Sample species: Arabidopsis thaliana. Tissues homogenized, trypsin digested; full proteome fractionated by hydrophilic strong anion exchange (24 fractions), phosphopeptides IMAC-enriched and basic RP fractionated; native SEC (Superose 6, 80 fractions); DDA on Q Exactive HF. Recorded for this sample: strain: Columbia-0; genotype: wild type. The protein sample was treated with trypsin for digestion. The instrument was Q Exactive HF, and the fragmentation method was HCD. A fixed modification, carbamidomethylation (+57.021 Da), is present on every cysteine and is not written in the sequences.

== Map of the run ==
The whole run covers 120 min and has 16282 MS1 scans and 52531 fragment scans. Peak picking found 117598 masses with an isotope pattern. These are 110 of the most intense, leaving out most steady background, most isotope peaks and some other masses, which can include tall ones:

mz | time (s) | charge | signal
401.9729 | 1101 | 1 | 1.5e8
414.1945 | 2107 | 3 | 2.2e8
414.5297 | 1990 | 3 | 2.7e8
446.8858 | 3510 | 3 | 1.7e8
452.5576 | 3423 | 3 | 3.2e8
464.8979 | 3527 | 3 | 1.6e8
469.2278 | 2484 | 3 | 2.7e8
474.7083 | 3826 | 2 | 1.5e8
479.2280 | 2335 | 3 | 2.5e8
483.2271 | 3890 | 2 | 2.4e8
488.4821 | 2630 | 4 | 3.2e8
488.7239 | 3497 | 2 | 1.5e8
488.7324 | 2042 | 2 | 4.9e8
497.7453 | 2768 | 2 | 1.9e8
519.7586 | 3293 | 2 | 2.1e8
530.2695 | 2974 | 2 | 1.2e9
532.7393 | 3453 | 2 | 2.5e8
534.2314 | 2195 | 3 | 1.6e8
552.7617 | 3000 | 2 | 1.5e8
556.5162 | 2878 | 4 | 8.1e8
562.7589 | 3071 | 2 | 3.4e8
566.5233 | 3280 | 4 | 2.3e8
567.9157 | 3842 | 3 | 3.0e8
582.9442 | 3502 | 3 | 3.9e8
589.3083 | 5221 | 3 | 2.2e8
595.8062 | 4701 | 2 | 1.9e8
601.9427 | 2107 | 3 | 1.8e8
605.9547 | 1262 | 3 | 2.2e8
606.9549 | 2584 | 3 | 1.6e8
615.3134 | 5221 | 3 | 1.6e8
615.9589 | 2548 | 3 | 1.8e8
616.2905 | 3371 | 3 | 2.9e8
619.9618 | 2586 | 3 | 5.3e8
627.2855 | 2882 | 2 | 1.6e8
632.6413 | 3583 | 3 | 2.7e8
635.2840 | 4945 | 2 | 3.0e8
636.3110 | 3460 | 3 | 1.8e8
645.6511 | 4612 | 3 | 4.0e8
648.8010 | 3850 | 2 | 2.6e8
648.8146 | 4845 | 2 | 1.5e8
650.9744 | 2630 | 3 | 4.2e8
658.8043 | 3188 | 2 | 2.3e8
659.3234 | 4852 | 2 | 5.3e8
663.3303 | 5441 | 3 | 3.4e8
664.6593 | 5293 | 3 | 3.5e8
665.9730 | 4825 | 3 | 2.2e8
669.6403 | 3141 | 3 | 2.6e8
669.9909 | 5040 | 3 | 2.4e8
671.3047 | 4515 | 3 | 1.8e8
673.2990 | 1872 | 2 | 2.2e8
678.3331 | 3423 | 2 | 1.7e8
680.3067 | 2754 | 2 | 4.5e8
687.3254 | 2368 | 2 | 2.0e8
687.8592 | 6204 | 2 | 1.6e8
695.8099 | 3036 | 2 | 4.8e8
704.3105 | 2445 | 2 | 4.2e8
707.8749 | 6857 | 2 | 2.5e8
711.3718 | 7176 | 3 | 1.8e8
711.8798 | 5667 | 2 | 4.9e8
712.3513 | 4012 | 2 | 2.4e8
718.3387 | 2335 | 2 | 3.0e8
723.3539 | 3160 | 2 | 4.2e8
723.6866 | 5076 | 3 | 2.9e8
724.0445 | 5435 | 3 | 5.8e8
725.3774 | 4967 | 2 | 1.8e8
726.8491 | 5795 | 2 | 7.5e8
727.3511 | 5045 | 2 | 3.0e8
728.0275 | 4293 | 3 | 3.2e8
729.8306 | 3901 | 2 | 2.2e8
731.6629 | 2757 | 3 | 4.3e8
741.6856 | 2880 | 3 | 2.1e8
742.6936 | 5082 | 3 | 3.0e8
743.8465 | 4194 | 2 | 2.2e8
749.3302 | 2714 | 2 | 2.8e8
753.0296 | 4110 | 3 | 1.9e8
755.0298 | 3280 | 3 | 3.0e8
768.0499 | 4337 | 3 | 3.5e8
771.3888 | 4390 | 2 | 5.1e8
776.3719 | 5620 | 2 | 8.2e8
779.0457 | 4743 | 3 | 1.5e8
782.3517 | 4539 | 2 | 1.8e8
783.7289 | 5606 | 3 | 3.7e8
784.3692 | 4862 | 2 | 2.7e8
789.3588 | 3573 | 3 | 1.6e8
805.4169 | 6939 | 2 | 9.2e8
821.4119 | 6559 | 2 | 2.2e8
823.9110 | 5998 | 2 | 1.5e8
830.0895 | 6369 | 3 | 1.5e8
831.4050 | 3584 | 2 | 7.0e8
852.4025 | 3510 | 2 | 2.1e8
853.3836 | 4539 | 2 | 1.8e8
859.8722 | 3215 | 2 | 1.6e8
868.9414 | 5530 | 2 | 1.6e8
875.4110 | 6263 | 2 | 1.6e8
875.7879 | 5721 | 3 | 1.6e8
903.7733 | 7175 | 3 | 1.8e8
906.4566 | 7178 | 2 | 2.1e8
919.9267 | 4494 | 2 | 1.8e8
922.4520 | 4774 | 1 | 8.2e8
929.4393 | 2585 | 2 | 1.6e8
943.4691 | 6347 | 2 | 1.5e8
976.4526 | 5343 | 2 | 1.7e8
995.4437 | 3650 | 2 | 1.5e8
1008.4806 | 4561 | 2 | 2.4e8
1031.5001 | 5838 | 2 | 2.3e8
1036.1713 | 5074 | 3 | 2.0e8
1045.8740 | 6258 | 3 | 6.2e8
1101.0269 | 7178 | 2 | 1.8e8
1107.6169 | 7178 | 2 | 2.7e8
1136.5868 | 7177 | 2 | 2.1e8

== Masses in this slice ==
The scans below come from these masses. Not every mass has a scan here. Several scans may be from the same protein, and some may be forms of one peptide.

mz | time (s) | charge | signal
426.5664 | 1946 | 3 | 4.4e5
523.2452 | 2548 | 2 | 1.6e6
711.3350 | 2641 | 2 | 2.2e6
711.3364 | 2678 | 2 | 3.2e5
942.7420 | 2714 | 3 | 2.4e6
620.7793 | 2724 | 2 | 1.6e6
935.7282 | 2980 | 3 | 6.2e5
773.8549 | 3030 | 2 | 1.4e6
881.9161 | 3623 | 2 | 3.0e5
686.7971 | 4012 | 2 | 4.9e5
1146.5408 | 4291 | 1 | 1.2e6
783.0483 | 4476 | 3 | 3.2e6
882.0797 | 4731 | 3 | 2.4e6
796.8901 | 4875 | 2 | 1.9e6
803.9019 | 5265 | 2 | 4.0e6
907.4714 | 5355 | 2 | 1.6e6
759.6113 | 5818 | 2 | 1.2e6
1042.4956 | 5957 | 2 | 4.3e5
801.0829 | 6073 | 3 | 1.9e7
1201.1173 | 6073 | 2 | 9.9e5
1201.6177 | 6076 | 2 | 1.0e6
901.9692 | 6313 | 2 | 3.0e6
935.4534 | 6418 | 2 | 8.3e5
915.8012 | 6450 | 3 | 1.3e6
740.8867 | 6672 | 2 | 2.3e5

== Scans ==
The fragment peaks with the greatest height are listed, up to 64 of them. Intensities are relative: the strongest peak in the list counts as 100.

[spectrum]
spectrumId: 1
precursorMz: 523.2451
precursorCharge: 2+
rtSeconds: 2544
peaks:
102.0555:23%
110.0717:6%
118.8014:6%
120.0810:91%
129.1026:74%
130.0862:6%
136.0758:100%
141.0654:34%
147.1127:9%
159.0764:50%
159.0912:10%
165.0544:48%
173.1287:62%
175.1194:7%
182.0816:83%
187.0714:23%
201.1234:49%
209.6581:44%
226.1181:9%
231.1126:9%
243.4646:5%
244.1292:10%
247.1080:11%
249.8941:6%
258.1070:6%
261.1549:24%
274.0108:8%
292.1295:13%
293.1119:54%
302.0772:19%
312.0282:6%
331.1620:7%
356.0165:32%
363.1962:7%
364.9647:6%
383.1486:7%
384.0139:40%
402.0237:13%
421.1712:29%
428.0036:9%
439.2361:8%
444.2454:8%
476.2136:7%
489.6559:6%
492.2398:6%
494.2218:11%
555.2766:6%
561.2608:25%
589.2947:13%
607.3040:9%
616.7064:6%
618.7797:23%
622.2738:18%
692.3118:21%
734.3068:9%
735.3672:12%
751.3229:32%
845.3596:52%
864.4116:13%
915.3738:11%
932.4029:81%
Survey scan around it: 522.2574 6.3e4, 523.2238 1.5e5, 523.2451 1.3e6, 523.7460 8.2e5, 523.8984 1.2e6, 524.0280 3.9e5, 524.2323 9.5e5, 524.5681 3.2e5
Top hit: LSDKYQEY, 99%
Protein: Heat shock 70 kDa protein 15 (HSP70-15, F4HQD4) (or a close relative)
Matched peaks: 136.0758: imm(Y); 182.0816: y1; 932.4029: y7; 173.1287: a2; 293.1119: y2-H2O; 845.3596: y6; 201.1234: b2; 421.1712: y3-H2O; 102.0555: imm(E); 589.2947: b5-H2O; 292.1295: int YQ; 864.4116: b7; 735.3672: b6; 915.3738: y7-NH3; 494.2218: int SDKY; 244.1292: int DK; 607.3040: b5; 444.2454: b4; 331.1620: int SDK; 258.1070: int QE

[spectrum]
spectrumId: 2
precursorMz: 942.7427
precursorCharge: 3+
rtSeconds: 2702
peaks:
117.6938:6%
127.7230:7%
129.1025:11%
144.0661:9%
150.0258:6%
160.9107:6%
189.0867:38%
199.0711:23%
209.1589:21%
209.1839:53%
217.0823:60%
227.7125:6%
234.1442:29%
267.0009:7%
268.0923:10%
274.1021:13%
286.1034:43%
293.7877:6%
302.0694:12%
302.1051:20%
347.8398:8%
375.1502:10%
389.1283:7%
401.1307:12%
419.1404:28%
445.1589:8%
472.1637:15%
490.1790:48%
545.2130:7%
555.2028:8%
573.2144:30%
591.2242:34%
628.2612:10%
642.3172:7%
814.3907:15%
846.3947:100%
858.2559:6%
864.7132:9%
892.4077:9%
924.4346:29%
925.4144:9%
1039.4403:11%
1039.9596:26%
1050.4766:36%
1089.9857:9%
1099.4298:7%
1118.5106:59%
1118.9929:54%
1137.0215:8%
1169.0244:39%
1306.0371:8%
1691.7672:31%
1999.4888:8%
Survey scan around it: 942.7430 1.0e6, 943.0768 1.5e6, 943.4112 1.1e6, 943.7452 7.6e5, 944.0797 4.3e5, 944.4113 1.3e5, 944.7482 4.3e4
Top hit: DTSDATGTDN(+0.98)GVPESAEKPVQM(+15.99)ETDSK, 85%
Protein: Heat shock 70 kDa protein 15 (HSP70-15, F4HQD4) (or a close relative)
Matched peaks: 846.3947: y15++; 217.0823: b2; 1118.5106: y21++; 490.1790: b5; 286.1034: b3-H2O; 1169.0244: y22++; 189.0867: a2; 1050.4766: y9; 591.2242: b6; 1691.7672: y15; 573.2144: b6-H2O; 924.4346: y17++; 234.1442: y2; 419.1404: b4; 199.0711: b2-H2O; 814.3907: y15-CH4SO++; 472.1637: b5-H2O; 274.1021: int SDA; 401.1307: b4-H2O; 129.1025: y1-H2O; 375.1502: int TSDA; 1089.9857: y20++; 1137.0215: y22-CH4SO++; 389.1283: int GTDN(+0.98)

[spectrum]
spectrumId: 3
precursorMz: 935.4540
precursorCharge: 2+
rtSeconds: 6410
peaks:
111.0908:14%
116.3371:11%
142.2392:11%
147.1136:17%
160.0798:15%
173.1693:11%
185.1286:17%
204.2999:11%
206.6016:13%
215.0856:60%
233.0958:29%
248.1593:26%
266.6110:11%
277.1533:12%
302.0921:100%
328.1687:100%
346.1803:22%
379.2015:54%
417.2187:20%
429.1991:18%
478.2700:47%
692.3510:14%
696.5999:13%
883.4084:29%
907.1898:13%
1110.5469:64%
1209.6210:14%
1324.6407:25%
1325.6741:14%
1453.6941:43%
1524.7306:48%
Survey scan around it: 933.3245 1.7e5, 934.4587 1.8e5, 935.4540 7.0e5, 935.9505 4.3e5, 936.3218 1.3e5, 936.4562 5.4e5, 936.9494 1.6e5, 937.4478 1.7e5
Top hit: MTLAEDVNLEEFVMTK, 99%
Protein: 26S proteasome regulatory subunit 4 homolog B (RPT2B, Q9SL67)
Matched peaks: 328.1687: b3-H2O; 1110.5469: y9; 215.0856: b2-H2O; 379.2015: y3; 1524.7306: y13; 478.2700: y4; 1453.6941: y12; 233.0958: b2; 883.4084: y7; 248.1593: y2; 1324.6407: y11; 346.1803: b3; 417.2187: b4; 429.1991: int LAED; 147.1136: y1; 185.1286: int LA; 1209.6210: y10

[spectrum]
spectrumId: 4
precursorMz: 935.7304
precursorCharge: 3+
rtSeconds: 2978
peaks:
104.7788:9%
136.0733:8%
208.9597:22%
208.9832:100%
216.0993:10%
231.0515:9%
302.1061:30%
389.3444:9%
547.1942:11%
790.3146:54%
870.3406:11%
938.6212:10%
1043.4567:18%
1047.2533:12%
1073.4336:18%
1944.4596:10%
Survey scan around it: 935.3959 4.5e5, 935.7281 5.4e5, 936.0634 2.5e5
Top hit: DSSQEIYQN(+0.98)GCVHNEPGVPCDENR, 35% or DSSQEIYQNGCVHNEPGVPCDENR picked at isotope +1, 15% or DSSQEIYQNGCVHN(+0.98)EPGVPCDENR, 10%
Deamidation and a 13C precursor both add about 1 Da.
Protein: Filament-like plant protein 6 (FPP6, Q9C698), if the peptide is right
Matched peaks for the first candidate: 790.3146: y6; 1073.4336: y18++; 1043.4567: y9; 547.1942: b5; 136.0733: imm(Y)

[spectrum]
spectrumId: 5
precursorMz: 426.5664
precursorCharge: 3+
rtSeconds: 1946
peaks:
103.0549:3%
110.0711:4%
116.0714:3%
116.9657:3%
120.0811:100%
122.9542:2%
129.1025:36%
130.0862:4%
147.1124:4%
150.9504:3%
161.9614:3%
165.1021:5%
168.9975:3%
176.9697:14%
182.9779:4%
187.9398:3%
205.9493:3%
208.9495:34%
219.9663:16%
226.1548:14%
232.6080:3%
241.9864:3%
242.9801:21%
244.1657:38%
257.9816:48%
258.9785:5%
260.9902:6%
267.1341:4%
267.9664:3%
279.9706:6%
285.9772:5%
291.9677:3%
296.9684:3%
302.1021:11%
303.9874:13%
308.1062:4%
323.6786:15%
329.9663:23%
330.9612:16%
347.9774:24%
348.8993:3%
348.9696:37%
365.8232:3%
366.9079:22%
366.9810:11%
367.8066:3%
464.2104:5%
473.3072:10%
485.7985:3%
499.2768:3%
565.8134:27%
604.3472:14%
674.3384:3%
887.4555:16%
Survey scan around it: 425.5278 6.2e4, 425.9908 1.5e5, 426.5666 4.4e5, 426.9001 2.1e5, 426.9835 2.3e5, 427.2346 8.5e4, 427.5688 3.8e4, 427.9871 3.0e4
Top hit: FCRPIMTKPK, 99%
Protein: Heat shock 70 kDa protein 15 (HSP70-15, F4HQD4) (or a close relative)
Matched peaks: 120.0811: imm(F); 244.1657: y2; 129.1025: y1-H2O; 565.8134: y9++; 226.1548: y2-H2O; 604.3472: y5; 473.3072: y4; 464.2104: b3; 130.0862: y1-NH3; 308.1062: b2; 147.1124: y1; 232.6080: b3++; 485.7985: y8++; 674.3384: b5

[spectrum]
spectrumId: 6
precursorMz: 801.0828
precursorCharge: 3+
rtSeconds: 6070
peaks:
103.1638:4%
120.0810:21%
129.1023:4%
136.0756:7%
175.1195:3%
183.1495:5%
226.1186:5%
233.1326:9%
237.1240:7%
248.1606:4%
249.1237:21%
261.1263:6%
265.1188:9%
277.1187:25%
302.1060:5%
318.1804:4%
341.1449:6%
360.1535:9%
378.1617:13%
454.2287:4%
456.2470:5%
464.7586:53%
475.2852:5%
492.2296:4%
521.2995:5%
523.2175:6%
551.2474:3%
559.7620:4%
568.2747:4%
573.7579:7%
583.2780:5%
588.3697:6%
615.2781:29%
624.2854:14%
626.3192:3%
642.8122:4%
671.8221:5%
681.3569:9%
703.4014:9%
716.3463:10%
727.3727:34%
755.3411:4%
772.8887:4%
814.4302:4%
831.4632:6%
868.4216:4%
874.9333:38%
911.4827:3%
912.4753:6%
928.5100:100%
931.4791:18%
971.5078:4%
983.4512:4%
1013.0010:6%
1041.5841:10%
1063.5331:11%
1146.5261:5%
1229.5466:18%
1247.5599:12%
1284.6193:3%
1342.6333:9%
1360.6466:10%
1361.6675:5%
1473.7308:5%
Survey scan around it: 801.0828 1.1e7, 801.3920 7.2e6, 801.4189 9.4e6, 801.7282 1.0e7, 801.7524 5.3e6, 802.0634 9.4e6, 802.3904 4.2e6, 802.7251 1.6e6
Top hit: M(+15.99)LEDLHIDYTLLPQDINLTK, 99%
Protein: Mechanosensitive ion channel protein 10 (MSL10, Q9LYG9)
Matched peaks: 928.5100: y8; 464.7586: y8++; 615.2781: b10-H2O++; 1229.5466: b10-H2O; 624.2854: b10++; 1247.5599: b10; 1041.5841: y9; 1360.6466: b11; 681.3569: int PQDINL; 1342.6333: b11-H2O; 265.1188: int YT; 233.1326: a2; 703.4014: y6; 573.7579: b9++; 136.0756: imm(Y); 237.1240: int YT-CO; 588.3697: y5; 341.1449: int PQD; 831.4632: y7; 261.1263: b2; 475.2852: y4; 1146.5261: b9; 456.2470: y8-NH3++; 521.2995: y9++; 226.1186: int PQ; 671.8221: b11-H2O++; 1473.7308: b12; 755.3411: b6; 248.1606: y2; 868.4216: b7; 983.4512: b8; 568.2747: int PQDIN; 129.1023: y1-H2O; 492.2296: b8++; 454.2287: int LPQD; 814.4302: y7-NH3; 911.4827: y8-NH3

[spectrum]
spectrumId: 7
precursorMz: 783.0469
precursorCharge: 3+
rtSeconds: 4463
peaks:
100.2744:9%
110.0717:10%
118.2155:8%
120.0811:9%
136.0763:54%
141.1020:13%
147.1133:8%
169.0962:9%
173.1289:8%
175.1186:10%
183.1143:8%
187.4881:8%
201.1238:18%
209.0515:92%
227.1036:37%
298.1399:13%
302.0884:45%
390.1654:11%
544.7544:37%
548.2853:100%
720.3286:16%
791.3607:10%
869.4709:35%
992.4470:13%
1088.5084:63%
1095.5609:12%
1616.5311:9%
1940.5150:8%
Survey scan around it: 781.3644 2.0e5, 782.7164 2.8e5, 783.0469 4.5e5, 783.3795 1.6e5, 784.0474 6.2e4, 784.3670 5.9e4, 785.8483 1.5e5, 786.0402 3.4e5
Top hit: EKIDAAVAAPEYPAEAGDPFER picked at isotope +1, 90%
Protein: non-specific serine/threonine protein kinase (AT9943_LOCUS18925, A0A7G2F6V9)
Matched peaks: 548.2853: y4; 1088.5084: y10; 136.0763: imm(Y); 544.7544: y10++; 227.1036: int PE; 869.4709: b9; 720.3286: y6; 141.1020: int AP-CO; 298.1399: int APE; 1095.5609: b11; 390.1654: int PEY; 175.1186: y1; 791.3607: y7; 120.0811: imm(F); 169.0962: int AP

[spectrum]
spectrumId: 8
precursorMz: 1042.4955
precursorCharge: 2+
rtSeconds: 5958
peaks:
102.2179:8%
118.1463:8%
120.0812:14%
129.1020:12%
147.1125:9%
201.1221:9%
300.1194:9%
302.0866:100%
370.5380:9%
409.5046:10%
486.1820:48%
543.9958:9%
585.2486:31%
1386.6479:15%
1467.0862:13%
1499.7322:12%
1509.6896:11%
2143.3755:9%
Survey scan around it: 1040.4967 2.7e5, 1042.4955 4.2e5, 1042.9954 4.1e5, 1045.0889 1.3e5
Top hit: (+42.01)-AGEGEVIACHTLEVWNEK, 90%
Protein: Thioredoxin H5 (TRX5, Q39241)
Matched peaks: 486.1820: b5; 585.2486: b6; 1386.6479: y11; 129.1020: y1-H2O; 1499.7322: y12; 300.1194: b3; 147.1125: y1

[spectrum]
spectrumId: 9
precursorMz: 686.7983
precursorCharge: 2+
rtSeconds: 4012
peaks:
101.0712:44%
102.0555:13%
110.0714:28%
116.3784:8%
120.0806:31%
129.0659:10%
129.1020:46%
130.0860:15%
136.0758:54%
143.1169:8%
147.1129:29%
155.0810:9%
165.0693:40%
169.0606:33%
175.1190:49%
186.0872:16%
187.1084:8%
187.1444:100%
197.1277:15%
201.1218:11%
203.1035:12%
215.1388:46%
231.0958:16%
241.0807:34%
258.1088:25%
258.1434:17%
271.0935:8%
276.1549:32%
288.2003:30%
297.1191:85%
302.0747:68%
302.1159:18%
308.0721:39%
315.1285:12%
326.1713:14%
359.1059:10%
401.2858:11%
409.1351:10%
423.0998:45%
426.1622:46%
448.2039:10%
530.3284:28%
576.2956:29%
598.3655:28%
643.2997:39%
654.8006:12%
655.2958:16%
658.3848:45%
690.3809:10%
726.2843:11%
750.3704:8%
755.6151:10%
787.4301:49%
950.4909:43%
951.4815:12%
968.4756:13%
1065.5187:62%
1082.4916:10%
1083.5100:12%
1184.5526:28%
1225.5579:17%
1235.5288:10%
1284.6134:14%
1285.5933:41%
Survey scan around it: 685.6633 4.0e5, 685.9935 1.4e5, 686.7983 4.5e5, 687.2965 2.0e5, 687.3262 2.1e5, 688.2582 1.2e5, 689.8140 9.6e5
Top hit: M(+15.99)CDYEQELLR, 99%
Protein: Filament-like plant protein 6 (FPP6, Q9C698)
Matched peaks: 1065.5187: y8; 136.0758: imm(Y); 787.4301: y6; 175.1190: y1; 423.0998: b3; 658.3848: y5; 101.0712: imm(Q); 950.4909: y7; 308.0721: b2; 288.2003: y2; 530.3284: y4; 1225.5579: y9; 102.0555: imm(E); 654.8006: parent-CH4SO++; 401.2858: y3

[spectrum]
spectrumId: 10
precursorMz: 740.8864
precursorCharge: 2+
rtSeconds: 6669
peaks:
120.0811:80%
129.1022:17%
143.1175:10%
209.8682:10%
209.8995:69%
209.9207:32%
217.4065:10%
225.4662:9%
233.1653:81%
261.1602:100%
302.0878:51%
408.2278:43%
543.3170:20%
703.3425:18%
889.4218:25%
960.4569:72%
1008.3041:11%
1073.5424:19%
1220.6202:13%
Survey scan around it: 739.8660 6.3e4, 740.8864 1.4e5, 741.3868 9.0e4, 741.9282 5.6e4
Top hit: IFFIAWCPDIAK, 99%
Protein: Actin-depolymerizing factor 1 (ADF1, Q39250)
Matched peaks: 261.1602: b2; 233.1653: a2; 120.0811: imm(F); 960.4569: y8; 408.2278: b3; 889.4218: y7; 543.3170: y5; 1073.5424: y9; 703.3425: y6; 129.1022: y1-H2O; 1220.6202: y10

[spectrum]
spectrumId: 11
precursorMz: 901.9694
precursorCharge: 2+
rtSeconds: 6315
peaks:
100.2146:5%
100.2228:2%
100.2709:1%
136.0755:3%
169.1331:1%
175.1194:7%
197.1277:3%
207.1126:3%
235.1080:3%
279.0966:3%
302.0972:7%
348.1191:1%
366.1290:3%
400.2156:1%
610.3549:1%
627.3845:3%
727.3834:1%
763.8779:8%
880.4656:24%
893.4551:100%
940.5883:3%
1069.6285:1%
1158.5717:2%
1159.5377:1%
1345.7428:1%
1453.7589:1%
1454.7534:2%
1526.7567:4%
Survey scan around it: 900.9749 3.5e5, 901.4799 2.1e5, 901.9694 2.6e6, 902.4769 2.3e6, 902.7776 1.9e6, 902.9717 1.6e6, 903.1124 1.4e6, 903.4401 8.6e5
Top hit: (+43.01)-REEFEEISIPILER, 40%
Protein: Heat shock 70 kDa protein 15 (HSP70-15, F4HQD4) (or a close relative), if the peptide is right
Matched peaks: 893.4551: parent-NH3++; 175.1194: y1; 627.3845: y5; 940.5883: y8; 1159.5377: b9-NH3; 1069.6285: y9; 610.3549: y5-NH3; 1345.7428: y11

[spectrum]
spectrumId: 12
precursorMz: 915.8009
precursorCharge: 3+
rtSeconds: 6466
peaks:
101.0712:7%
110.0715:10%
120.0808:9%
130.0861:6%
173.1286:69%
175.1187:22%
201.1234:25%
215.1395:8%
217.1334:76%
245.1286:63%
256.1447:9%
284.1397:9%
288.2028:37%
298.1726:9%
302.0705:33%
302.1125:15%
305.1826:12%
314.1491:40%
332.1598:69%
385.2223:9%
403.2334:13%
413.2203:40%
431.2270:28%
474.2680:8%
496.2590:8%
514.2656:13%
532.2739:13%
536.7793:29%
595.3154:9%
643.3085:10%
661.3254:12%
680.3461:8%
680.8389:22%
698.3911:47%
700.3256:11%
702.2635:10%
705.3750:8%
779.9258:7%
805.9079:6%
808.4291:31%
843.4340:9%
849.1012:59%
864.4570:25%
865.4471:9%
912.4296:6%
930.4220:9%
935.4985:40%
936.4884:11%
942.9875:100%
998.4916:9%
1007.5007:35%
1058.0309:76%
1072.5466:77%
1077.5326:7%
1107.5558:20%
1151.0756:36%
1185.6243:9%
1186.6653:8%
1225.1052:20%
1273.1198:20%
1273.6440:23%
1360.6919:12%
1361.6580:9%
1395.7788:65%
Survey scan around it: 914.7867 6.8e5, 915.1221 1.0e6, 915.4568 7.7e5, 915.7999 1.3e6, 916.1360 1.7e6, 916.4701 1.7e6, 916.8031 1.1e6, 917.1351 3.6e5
Top hit: SLPFSVTEGPDGYPLIHANYLGEIR, 99%
Protein: Heat shock 70 kDa protein 15 (HSP70-15, F4HQD4)
Matched peaks: 942.9875: y17++; 1072.5466: y9; 217.1334: int PF-CO; 1058.0309: y19++; 173.1286: a2; 332.1598: int PFS; 1395.7788: y12; 245.1286: int PF; 698.3911: y12++; 935.4985: y8; 314.1491: int PFS-H2O; 288.2028: y2; 1151.0756: y21++; 1007.5007: y18++; 808.4291: y14++; 536.7793: y9++; 431.2270: int PFSV; 864.4570: y7; 201.1234: b2; 175.1187: y1; 1107.5558: y20++; 1273.1198: y23++; 514.2656: b5-H2O; 532.2739: b5; 643.3085: int PDGYPL; 110.0715: imm(H); 998.4916: b19++; 120.0808: imm(F); 1185.6243: y10; 843.4340: b8-H2O; 298.1726: b3; 474.2680: y4; 779.9258: y13++

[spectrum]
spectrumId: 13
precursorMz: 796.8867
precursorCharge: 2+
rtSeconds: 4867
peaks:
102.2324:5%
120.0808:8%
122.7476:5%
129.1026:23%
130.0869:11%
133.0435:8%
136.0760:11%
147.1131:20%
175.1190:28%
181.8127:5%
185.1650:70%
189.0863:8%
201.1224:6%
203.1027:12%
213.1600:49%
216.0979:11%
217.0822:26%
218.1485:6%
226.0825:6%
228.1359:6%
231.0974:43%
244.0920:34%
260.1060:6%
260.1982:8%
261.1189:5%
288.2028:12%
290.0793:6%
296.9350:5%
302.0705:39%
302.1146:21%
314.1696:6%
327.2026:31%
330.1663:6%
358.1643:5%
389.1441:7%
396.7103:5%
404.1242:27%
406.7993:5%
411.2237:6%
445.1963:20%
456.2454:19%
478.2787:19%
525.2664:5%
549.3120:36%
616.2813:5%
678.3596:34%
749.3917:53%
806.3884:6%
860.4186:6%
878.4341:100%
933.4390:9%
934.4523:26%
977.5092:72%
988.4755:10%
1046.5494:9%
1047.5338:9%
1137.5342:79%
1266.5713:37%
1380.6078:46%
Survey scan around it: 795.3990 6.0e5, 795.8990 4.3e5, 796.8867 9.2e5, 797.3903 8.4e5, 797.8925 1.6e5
Top hit: VLNECVEAEAW(+3.99)LR, 90%
Protein: Heat shock 70 kDa protein 15 (HSP70-15, F4HQD4) (or a close relative)
Matched peaks: 878.4341: y7; 1137.5342: y9; 977.5092: y8; 185.1650: a2; 749.3917: y6; 213.1600: b2; 1380.6078: y11; 1266.5713: y10; 549.3120: y4; 244.0920: int NE; 678.3596: y5; 327.2026: b3; 175.1190: y1; 404.1242: int NEC; 456.2454: b4; 478.2787: y3; 288.2028: y2; 216.0979: int NE-CO; 133.0435: imm(C(cam)); 226.0825: int NE-H2O; 228.1359: int LN; 290.0793: int EC; 860.4186: y7-H2O; 260.1060: int CV; 616.2813: b5

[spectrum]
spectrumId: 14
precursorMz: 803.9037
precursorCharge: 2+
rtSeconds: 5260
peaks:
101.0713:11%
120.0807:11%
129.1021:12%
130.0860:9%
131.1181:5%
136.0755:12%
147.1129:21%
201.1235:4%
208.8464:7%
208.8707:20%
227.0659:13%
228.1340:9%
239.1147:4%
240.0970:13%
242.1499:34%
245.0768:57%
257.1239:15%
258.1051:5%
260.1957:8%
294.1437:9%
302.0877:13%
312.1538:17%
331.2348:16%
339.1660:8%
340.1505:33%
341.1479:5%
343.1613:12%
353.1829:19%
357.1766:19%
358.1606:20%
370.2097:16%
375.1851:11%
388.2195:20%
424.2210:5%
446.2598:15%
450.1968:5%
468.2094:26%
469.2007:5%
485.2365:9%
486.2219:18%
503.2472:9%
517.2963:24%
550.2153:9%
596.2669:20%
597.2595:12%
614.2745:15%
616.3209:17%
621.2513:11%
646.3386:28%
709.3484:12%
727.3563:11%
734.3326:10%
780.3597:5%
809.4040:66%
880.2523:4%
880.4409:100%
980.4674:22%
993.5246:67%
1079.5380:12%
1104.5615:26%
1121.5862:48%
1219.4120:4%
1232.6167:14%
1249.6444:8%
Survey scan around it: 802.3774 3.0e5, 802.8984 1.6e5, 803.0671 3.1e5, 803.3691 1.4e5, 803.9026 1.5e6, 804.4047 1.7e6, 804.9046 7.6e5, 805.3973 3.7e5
Top hit: EDLQQLAYEADAIK, 99%
Protein: Protein DETOXIFICATION (AT9943_LOCUS3601, A0A7G2DZX9)
Matched peaks: 880.4409: y8; 993.5246: y9; 809.4040: y7; 245.0768: b2; 1121.5862: y10; 242.1499: int LQ; 340.1505: b3-H2O; 646.3386: y6; 468.2094: b4-H2O; 1104.5615: y10-NH3; 517.2963: y5; 147.1129: y1; 358.1606: b3; 596.2669: b5-H2O; 357.1766: int DLQ; 486.2219: b4; 616.3209: y11-H2O++; 331.2348: y3; 370.2097: int LQQ; 257.1239: int QQ; 446.2598: y4; 614.2745: b5; 1232.6167: y11-NH3; 227.0659: b2-H2O; 136.0755: imm(Y); 597.2595: b5-NH3; 709.3484: b6-H2O; 129.1021: y1-H2O; 101.0713: imm(Q); 727.3563: b6; 485.2365: int DLQQ; 130.0860: y1-NH3; 1249.6444: y11; 260.1957: y2; 469.2007: b4-NH3

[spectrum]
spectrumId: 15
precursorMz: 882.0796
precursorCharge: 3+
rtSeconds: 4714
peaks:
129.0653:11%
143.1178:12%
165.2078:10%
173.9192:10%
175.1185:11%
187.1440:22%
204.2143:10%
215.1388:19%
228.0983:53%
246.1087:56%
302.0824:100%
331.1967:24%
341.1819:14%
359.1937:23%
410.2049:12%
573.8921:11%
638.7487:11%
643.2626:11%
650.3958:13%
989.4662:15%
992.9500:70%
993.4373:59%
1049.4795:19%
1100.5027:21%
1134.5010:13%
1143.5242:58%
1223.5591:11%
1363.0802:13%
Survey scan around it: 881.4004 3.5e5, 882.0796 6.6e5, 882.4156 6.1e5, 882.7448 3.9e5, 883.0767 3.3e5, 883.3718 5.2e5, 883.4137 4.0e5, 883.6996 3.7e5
Top hit: TSGLSTISDTLDETAYGEGKEQADR, 90%
Protein: Mechanosensitive ion channel protein 10 (MSL10, Q9LYG9)
Matched peaks: 992.9500: y18++; 1143.5242: y21++; 246.1087: b3; 228.0983: b3-H2O; 331.1967: a4; 359.1937: b4; 187.1440: int TI-CO; 215.1388: int TI; 1049.4795: y19++; 989.4662: y9; 341.1819: b4-H2O; 1134.5010: y10-H2O; 1223.5591: y11; 175.1185: y1

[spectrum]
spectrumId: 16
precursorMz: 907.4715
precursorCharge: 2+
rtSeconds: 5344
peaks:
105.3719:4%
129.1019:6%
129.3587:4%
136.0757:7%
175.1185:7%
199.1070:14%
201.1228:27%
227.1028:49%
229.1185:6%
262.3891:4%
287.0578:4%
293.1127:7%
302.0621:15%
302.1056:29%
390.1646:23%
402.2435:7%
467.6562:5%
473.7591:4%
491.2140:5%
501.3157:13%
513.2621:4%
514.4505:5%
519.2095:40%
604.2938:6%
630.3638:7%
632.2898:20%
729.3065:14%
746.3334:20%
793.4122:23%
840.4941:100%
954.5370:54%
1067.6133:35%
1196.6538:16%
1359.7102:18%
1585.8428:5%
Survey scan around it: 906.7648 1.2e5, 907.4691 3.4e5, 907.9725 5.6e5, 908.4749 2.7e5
Top hit: EVPEYELNPLEVQVR, 99%
Protein: Integrin-linked protein kinase 1 (ILK1, F4IS56)
Matched peaks: 840.4941: y7; 954.5370: y8; 227.1028: int PE; 519.2095: int PEYE; 1067.6133: y9; 201.1228: a2; 390.1646: int PEY; 793.4122: y13++; 746.3334: int PEYELN; 632.2898: int PEYEL; 1359.7102: y11; 1196.6538: y10; 729.3065: b6-H2O; 199.1070: int PE-CO; 501.3157: y4; 175.1185: y1; 293.1127: int EY; 136.0757: imm(Y); 402.2435: y3; 630.3638: y5; 229.1185: b2; 1585.8428: y13

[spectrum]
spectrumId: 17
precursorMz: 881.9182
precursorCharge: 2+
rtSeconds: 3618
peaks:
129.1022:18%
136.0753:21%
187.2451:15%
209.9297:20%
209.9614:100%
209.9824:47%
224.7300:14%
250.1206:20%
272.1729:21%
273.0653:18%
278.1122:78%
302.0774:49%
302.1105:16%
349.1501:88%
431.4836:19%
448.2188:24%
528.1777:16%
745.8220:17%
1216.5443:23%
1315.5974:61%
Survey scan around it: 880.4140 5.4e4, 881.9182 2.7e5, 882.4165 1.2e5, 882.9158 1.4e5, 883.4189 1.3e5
Top hit: NYAVVDEGDSVNEVPR, 90%
Protein: Filament-like plant protein 6 (FPP6, Q9C698)
Matched peaks: 349.1501: b3; 278.1122: b2; 1315.5974: y12; 448.2188: b4; 1216.5443: y11; 136.0753: imm(Y); 272.1729: y2; 250.1206: a2

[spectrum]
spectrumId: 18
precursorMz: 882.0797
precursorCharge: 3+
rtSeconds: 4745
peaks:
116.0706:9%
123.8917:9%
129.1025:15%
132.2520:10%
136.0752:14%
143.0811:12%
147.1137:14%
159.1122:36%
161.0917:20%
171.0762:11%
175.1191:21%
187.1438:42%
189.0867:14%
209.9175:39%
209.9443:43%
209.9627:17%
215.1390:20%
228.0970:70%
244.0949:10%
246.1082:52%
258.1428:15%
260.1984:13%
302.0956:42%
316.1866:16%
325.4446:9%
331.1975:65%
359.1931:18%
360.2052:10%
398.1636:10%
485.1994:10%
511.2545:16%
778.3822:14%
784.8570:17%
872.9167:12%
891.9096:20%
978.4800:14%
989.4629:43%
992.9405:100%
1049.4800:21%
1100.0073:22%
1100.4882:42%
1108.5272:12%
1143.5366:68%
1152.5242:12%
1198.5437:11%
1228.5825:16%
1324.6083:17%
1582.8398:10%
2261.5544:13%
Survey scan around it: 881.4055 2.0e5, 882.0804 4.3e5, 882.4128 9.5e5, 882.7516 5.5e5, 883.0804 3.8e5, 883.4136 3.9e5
The same precursor as scan 15. Recurring here: that scan's b3, b4, y1, y9, y18++ and y19++.
Top hit: TSGLSTISDTLDETAYGEGKEQADR, 99%
Protein: Mechanosensitive ion channel protein 10 (MSL10, Q9LYG9)
Matched peaks: 992.9405: y18++; 228.0970: b3-H2O; 331.1975: a4; 246.1082: b3; 989.4629: y9; 187.1438: int TI-CO; 1100.0073: y20++; 1049.4800: y19++; 175.1191: y1; 891.9096: y16++; 161.0917: a2; 215.1390: int TI; 359.1931: b4; 1324.6083: y12; 1228.5825: y23++; 258.1428: int KE; 136.0752: imm(Y); 189.0867: b2; 1152.5242: y10; 171.0762: b2-H2O; 244.0949: int GEG

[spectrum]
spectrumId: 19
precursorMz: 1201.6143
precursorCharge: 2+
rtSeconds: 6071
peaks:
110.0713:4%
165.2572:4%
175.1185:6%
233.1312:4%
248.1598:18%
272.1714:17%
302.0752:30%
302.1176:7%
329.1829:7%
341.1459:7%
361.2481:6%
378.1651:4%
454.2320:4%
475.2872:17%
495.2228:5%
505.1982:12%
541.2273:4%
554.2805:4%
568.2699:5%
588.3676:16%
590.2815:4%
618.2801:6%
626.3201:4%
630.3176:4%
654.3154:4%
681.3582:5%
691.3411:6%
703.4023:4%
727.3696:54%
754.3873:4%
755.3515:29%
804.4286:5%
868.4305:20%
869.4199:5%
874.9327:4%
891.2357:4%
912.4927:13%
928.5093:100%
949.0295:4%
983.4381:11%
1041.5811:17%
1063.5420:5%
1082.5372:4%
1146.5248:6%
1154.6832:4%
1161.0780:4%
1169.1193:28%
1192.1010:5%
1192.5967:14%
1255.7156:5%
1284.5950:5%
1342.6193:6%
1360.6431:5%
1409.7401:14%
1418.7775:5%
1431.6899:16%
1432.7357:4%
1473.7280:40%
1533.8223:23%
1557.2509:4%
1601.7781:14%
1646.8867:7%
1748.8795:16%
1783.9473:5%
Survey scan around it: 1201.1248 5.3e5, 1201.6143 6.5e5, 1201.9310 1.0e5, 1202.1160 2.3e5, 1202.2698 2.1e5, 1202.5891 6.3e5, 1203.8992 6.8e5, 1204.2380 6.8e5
Top hit: M(+15.99)LEDLHIDYTLLPQDINLTK picked at isotope +1, 99%
Protein: Mechanosensitive ion channel protein 10 (MSL10, Q9LYG9)
Matched peaks: 928.5093: y8; 1473.7280: b12; 755.3515: b6; 1169.1193: parent-CH4SO++; 1533.8223: y13; 868.4305: b7; 248.1598: y2; 1041.5811: y9; 475.2872: y4; 588.3676: y5; 1192.5967: parent-NH3++; 505.1982: b4; 983.4381: b8; 341.1459: int PQD; 1646.8867: y14; 329.1829: int NLT; 691.3411: b6-CH4SO; 618.2801: b5; 1146.5248: b9; 361.2481: y3; 1342.6193: b11-H2O; 1418.7775: y12; 804.4286: b7-CH4SO; 1192.1010: parent-H2O++; 1255.7156: y11; 681.3582: int PQDINL; 568.2699: int PQDIN; 1360.6431: b11; 1783.9473: y15; 495.2228: int EDLH; 949.0295: y16++; 590.2815: a5; 454.2320: int LPQD; 1154.6832: y10; 703.4023: y6; 110.0713: imm(H); 233.1312: a2; 554.2805: b5-CH4SO

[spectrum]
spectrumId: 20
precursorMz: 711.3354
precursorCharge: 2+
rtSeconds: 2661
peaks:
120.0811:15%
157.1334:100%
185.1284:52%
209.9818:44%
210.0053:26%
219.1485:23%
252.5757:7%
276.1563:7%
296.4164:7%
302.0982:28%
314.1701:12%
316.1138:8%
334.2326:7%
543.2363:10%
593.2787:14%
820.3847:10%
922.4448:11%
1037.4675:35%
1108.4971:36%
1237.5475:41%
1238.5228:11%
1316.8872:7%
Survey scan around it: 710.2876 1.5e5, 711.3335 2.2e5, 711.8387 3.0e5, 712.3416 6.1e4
Top hit: AIEADESLSTEEK, 99%
Protein: E3 ubiquitin-protein ligase ORTHRUS 2 (ORTH2, Q8VYZ0)
Matched peaks: 157.1334: a2; 185.1284: b2; 1237.5475: y11; 1108.4971: y10; 1037.4675: y9; 593.2787: y5; 314.1701: b3; 922.4448: y8; 316.1138: int EAD; 276.1563: y2

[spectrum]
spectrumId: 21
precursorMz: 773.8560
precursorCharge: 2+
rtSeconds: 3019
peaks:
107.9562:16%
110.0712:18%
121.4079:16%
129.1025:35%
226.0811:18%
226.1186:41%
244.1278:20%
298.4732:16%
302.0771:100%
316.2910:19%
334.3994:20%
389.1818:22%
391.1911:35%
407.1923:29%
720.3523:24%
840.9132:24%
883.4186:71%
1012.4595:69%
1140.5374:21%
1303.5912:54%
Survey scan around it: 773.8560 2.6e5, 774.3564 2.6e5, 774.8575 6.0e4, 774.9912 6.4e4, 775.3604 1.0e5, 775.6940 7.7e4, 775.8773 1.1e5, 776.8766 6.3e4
Top hit: DKYQEYITDSER, 99%
Protein: Heat shock 70 kDa protein 15 (HSP70-15, F4HQD4) (or a close relative)
Matched peaks: 883.4186: y7; 1012.4595: y8; 1303.5912: y10; 226.1186: b2-H2O; 391.1911: y3; 407.1923: b3; 720.3523: y6; 389.1818: b3-H2O; 1140.5374: y9; 244.1278: b2

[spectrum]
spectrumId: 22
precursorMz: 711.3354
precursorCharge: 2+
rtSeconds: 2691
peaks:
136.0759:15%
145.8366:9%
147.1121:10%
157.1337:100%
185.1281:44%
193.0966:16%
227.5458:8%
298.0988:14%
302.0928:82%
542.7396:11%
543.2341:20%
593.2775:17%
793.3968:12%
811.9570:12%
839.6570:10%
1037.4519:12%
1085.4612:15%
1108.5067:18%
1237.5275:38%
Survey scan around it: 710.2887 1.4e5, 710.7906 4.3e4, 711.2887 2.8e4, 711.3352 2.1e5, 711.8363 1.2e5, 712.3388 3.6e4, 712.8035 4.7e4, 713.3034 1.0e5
The same precursor as scan 20. Recurring here: that scan's b2, y5, y9, y10 and y11.
Top hit: AIEADESLSTEEK, 99%
Protein: E3 ubiquitin-protein ligase ORTHRUS 2 (ORTH2, Q8VYZ0)
Matched peaks: 157.1337: a2; 185.1281: b2; 1237.5275: y11; 1108.5067: y10; 593.2775: y5; 793.3968: y7; 1037.4519: y9; 147.1121: y1

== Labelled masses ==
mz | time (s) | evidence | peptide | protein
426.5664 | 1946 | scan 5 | FCRPIMTKPK | HSP70-15 (or a close relative)
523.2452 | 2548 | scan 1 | LSDKYQEY | HSP70-15 (or a close relative)
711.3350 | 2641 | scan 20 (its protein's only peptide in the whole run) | AIEADESLSTEEK | ORTH2 (rests on one peptide)
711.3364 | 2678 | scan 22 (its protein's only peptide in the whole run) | AIEADESLSTEEK | ORTH2 (rests on one peptide)
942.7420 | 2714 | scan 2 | DTSDATGTDN(+0.98)GVPESAEKPVQM(+15.99)ETDSK | HSP70-15 (or a close relative)
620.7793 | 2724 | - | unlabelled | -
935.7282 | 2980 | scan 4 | DSSQEIYQN(+0.98)GCVHNEPGVPCDENR (only a guess) | FPP6, if the peptide is right
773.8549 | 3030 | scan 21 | DKYQEYITDSER | HSP70-15 (or a close relative)
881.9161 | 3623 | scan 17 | NYAVVDEGDSVNEVPR | FPP6
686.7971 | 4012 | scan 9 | M(+15.99)CDYEQELLR | FPP6
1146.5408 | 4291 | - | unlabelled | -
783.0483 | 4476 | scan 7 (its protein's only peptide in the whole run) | EKIDAAVAAPEYPAEAGDPFER picked at isotope +1 | non-specific serine/threonine protein kinase (A0A7G2F6V9) (rests on one peptide)
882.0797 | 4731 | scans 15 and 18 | TSGLSTISDTLDETAYGEGKEQADR | MSL10
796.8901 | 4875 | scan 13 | VLNECVEAEAW(+3.99)LR | HSP70-15 (or a close relative)
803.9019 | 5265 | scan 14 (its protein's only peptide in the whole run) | EDLQQLAYEADAIK | Protein DETOXIFICATION (A0A7G2DZX9) (rests on one peptide)
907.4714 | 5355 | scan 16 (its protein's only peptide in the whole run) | EVPEYELNPLEVQVR | ILK1 (rests on one peptide)
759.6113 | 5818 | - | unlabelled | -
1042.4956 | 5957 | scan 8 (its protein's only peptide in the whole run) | (+42.01)-AGEGEVIACHTLEVWNEK | TRX5 (rests on one peptide)
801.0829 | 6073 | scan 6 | M(+15.99)LEDLHIDYTLLPQDINLTK | MSL10
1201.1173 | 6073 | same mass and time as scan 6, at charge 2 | M(+15.99)LEDLHIDYTLLPQDINLTK | MSL10
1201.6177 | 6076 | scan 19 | M(+15.99)LEDLHIDYTLLPQDINLTK picked at isotope +1 | MSL10
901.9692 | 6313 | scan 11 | (+43.01)-REEFEEISIPILER (only a guess) | HSP70-15 (or a close relative), if the peptide is right
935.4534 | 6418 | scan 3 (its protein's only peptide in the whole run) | MTLAEDVNLEEFVMTK | RPT2B (rests on one peptide)
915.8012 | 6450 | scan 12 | SLPFSVTEGPDGYPLIHANYLGEIR | HSP70-15
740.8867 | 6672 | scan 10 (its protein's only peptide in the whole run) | IFFIAWCPDIAK | ADF1 (rests on one peptide)

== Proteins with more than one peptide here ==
- Scans 1, 2, 5, 12, 13 and 21: 6 peptides of Heat shock 70 kDa protein 15 (HSP70-15, F4HQD4). These scans cover residues 86-110, 545-571, 637-650, 736-748 and 780-789 of its 831 residues. 5 of the peptides could also come from a close relative. Scan 11 may belong here too.
- Scans 6, 15, 18 and 19: 2 peptides of Mechanosensitive ion channel protein 10 (MSL10, Q9LYG9). These scans cover residues 399-423 and 713-732 of its 734 residues.
- Scans 9 and 17: 2 peptides of Filament-like plant protein 6 (FPP6, Q9C698). These scans cover residues 225-234 and 984-999 of its 1054 residues. Scan 4 may belong here too.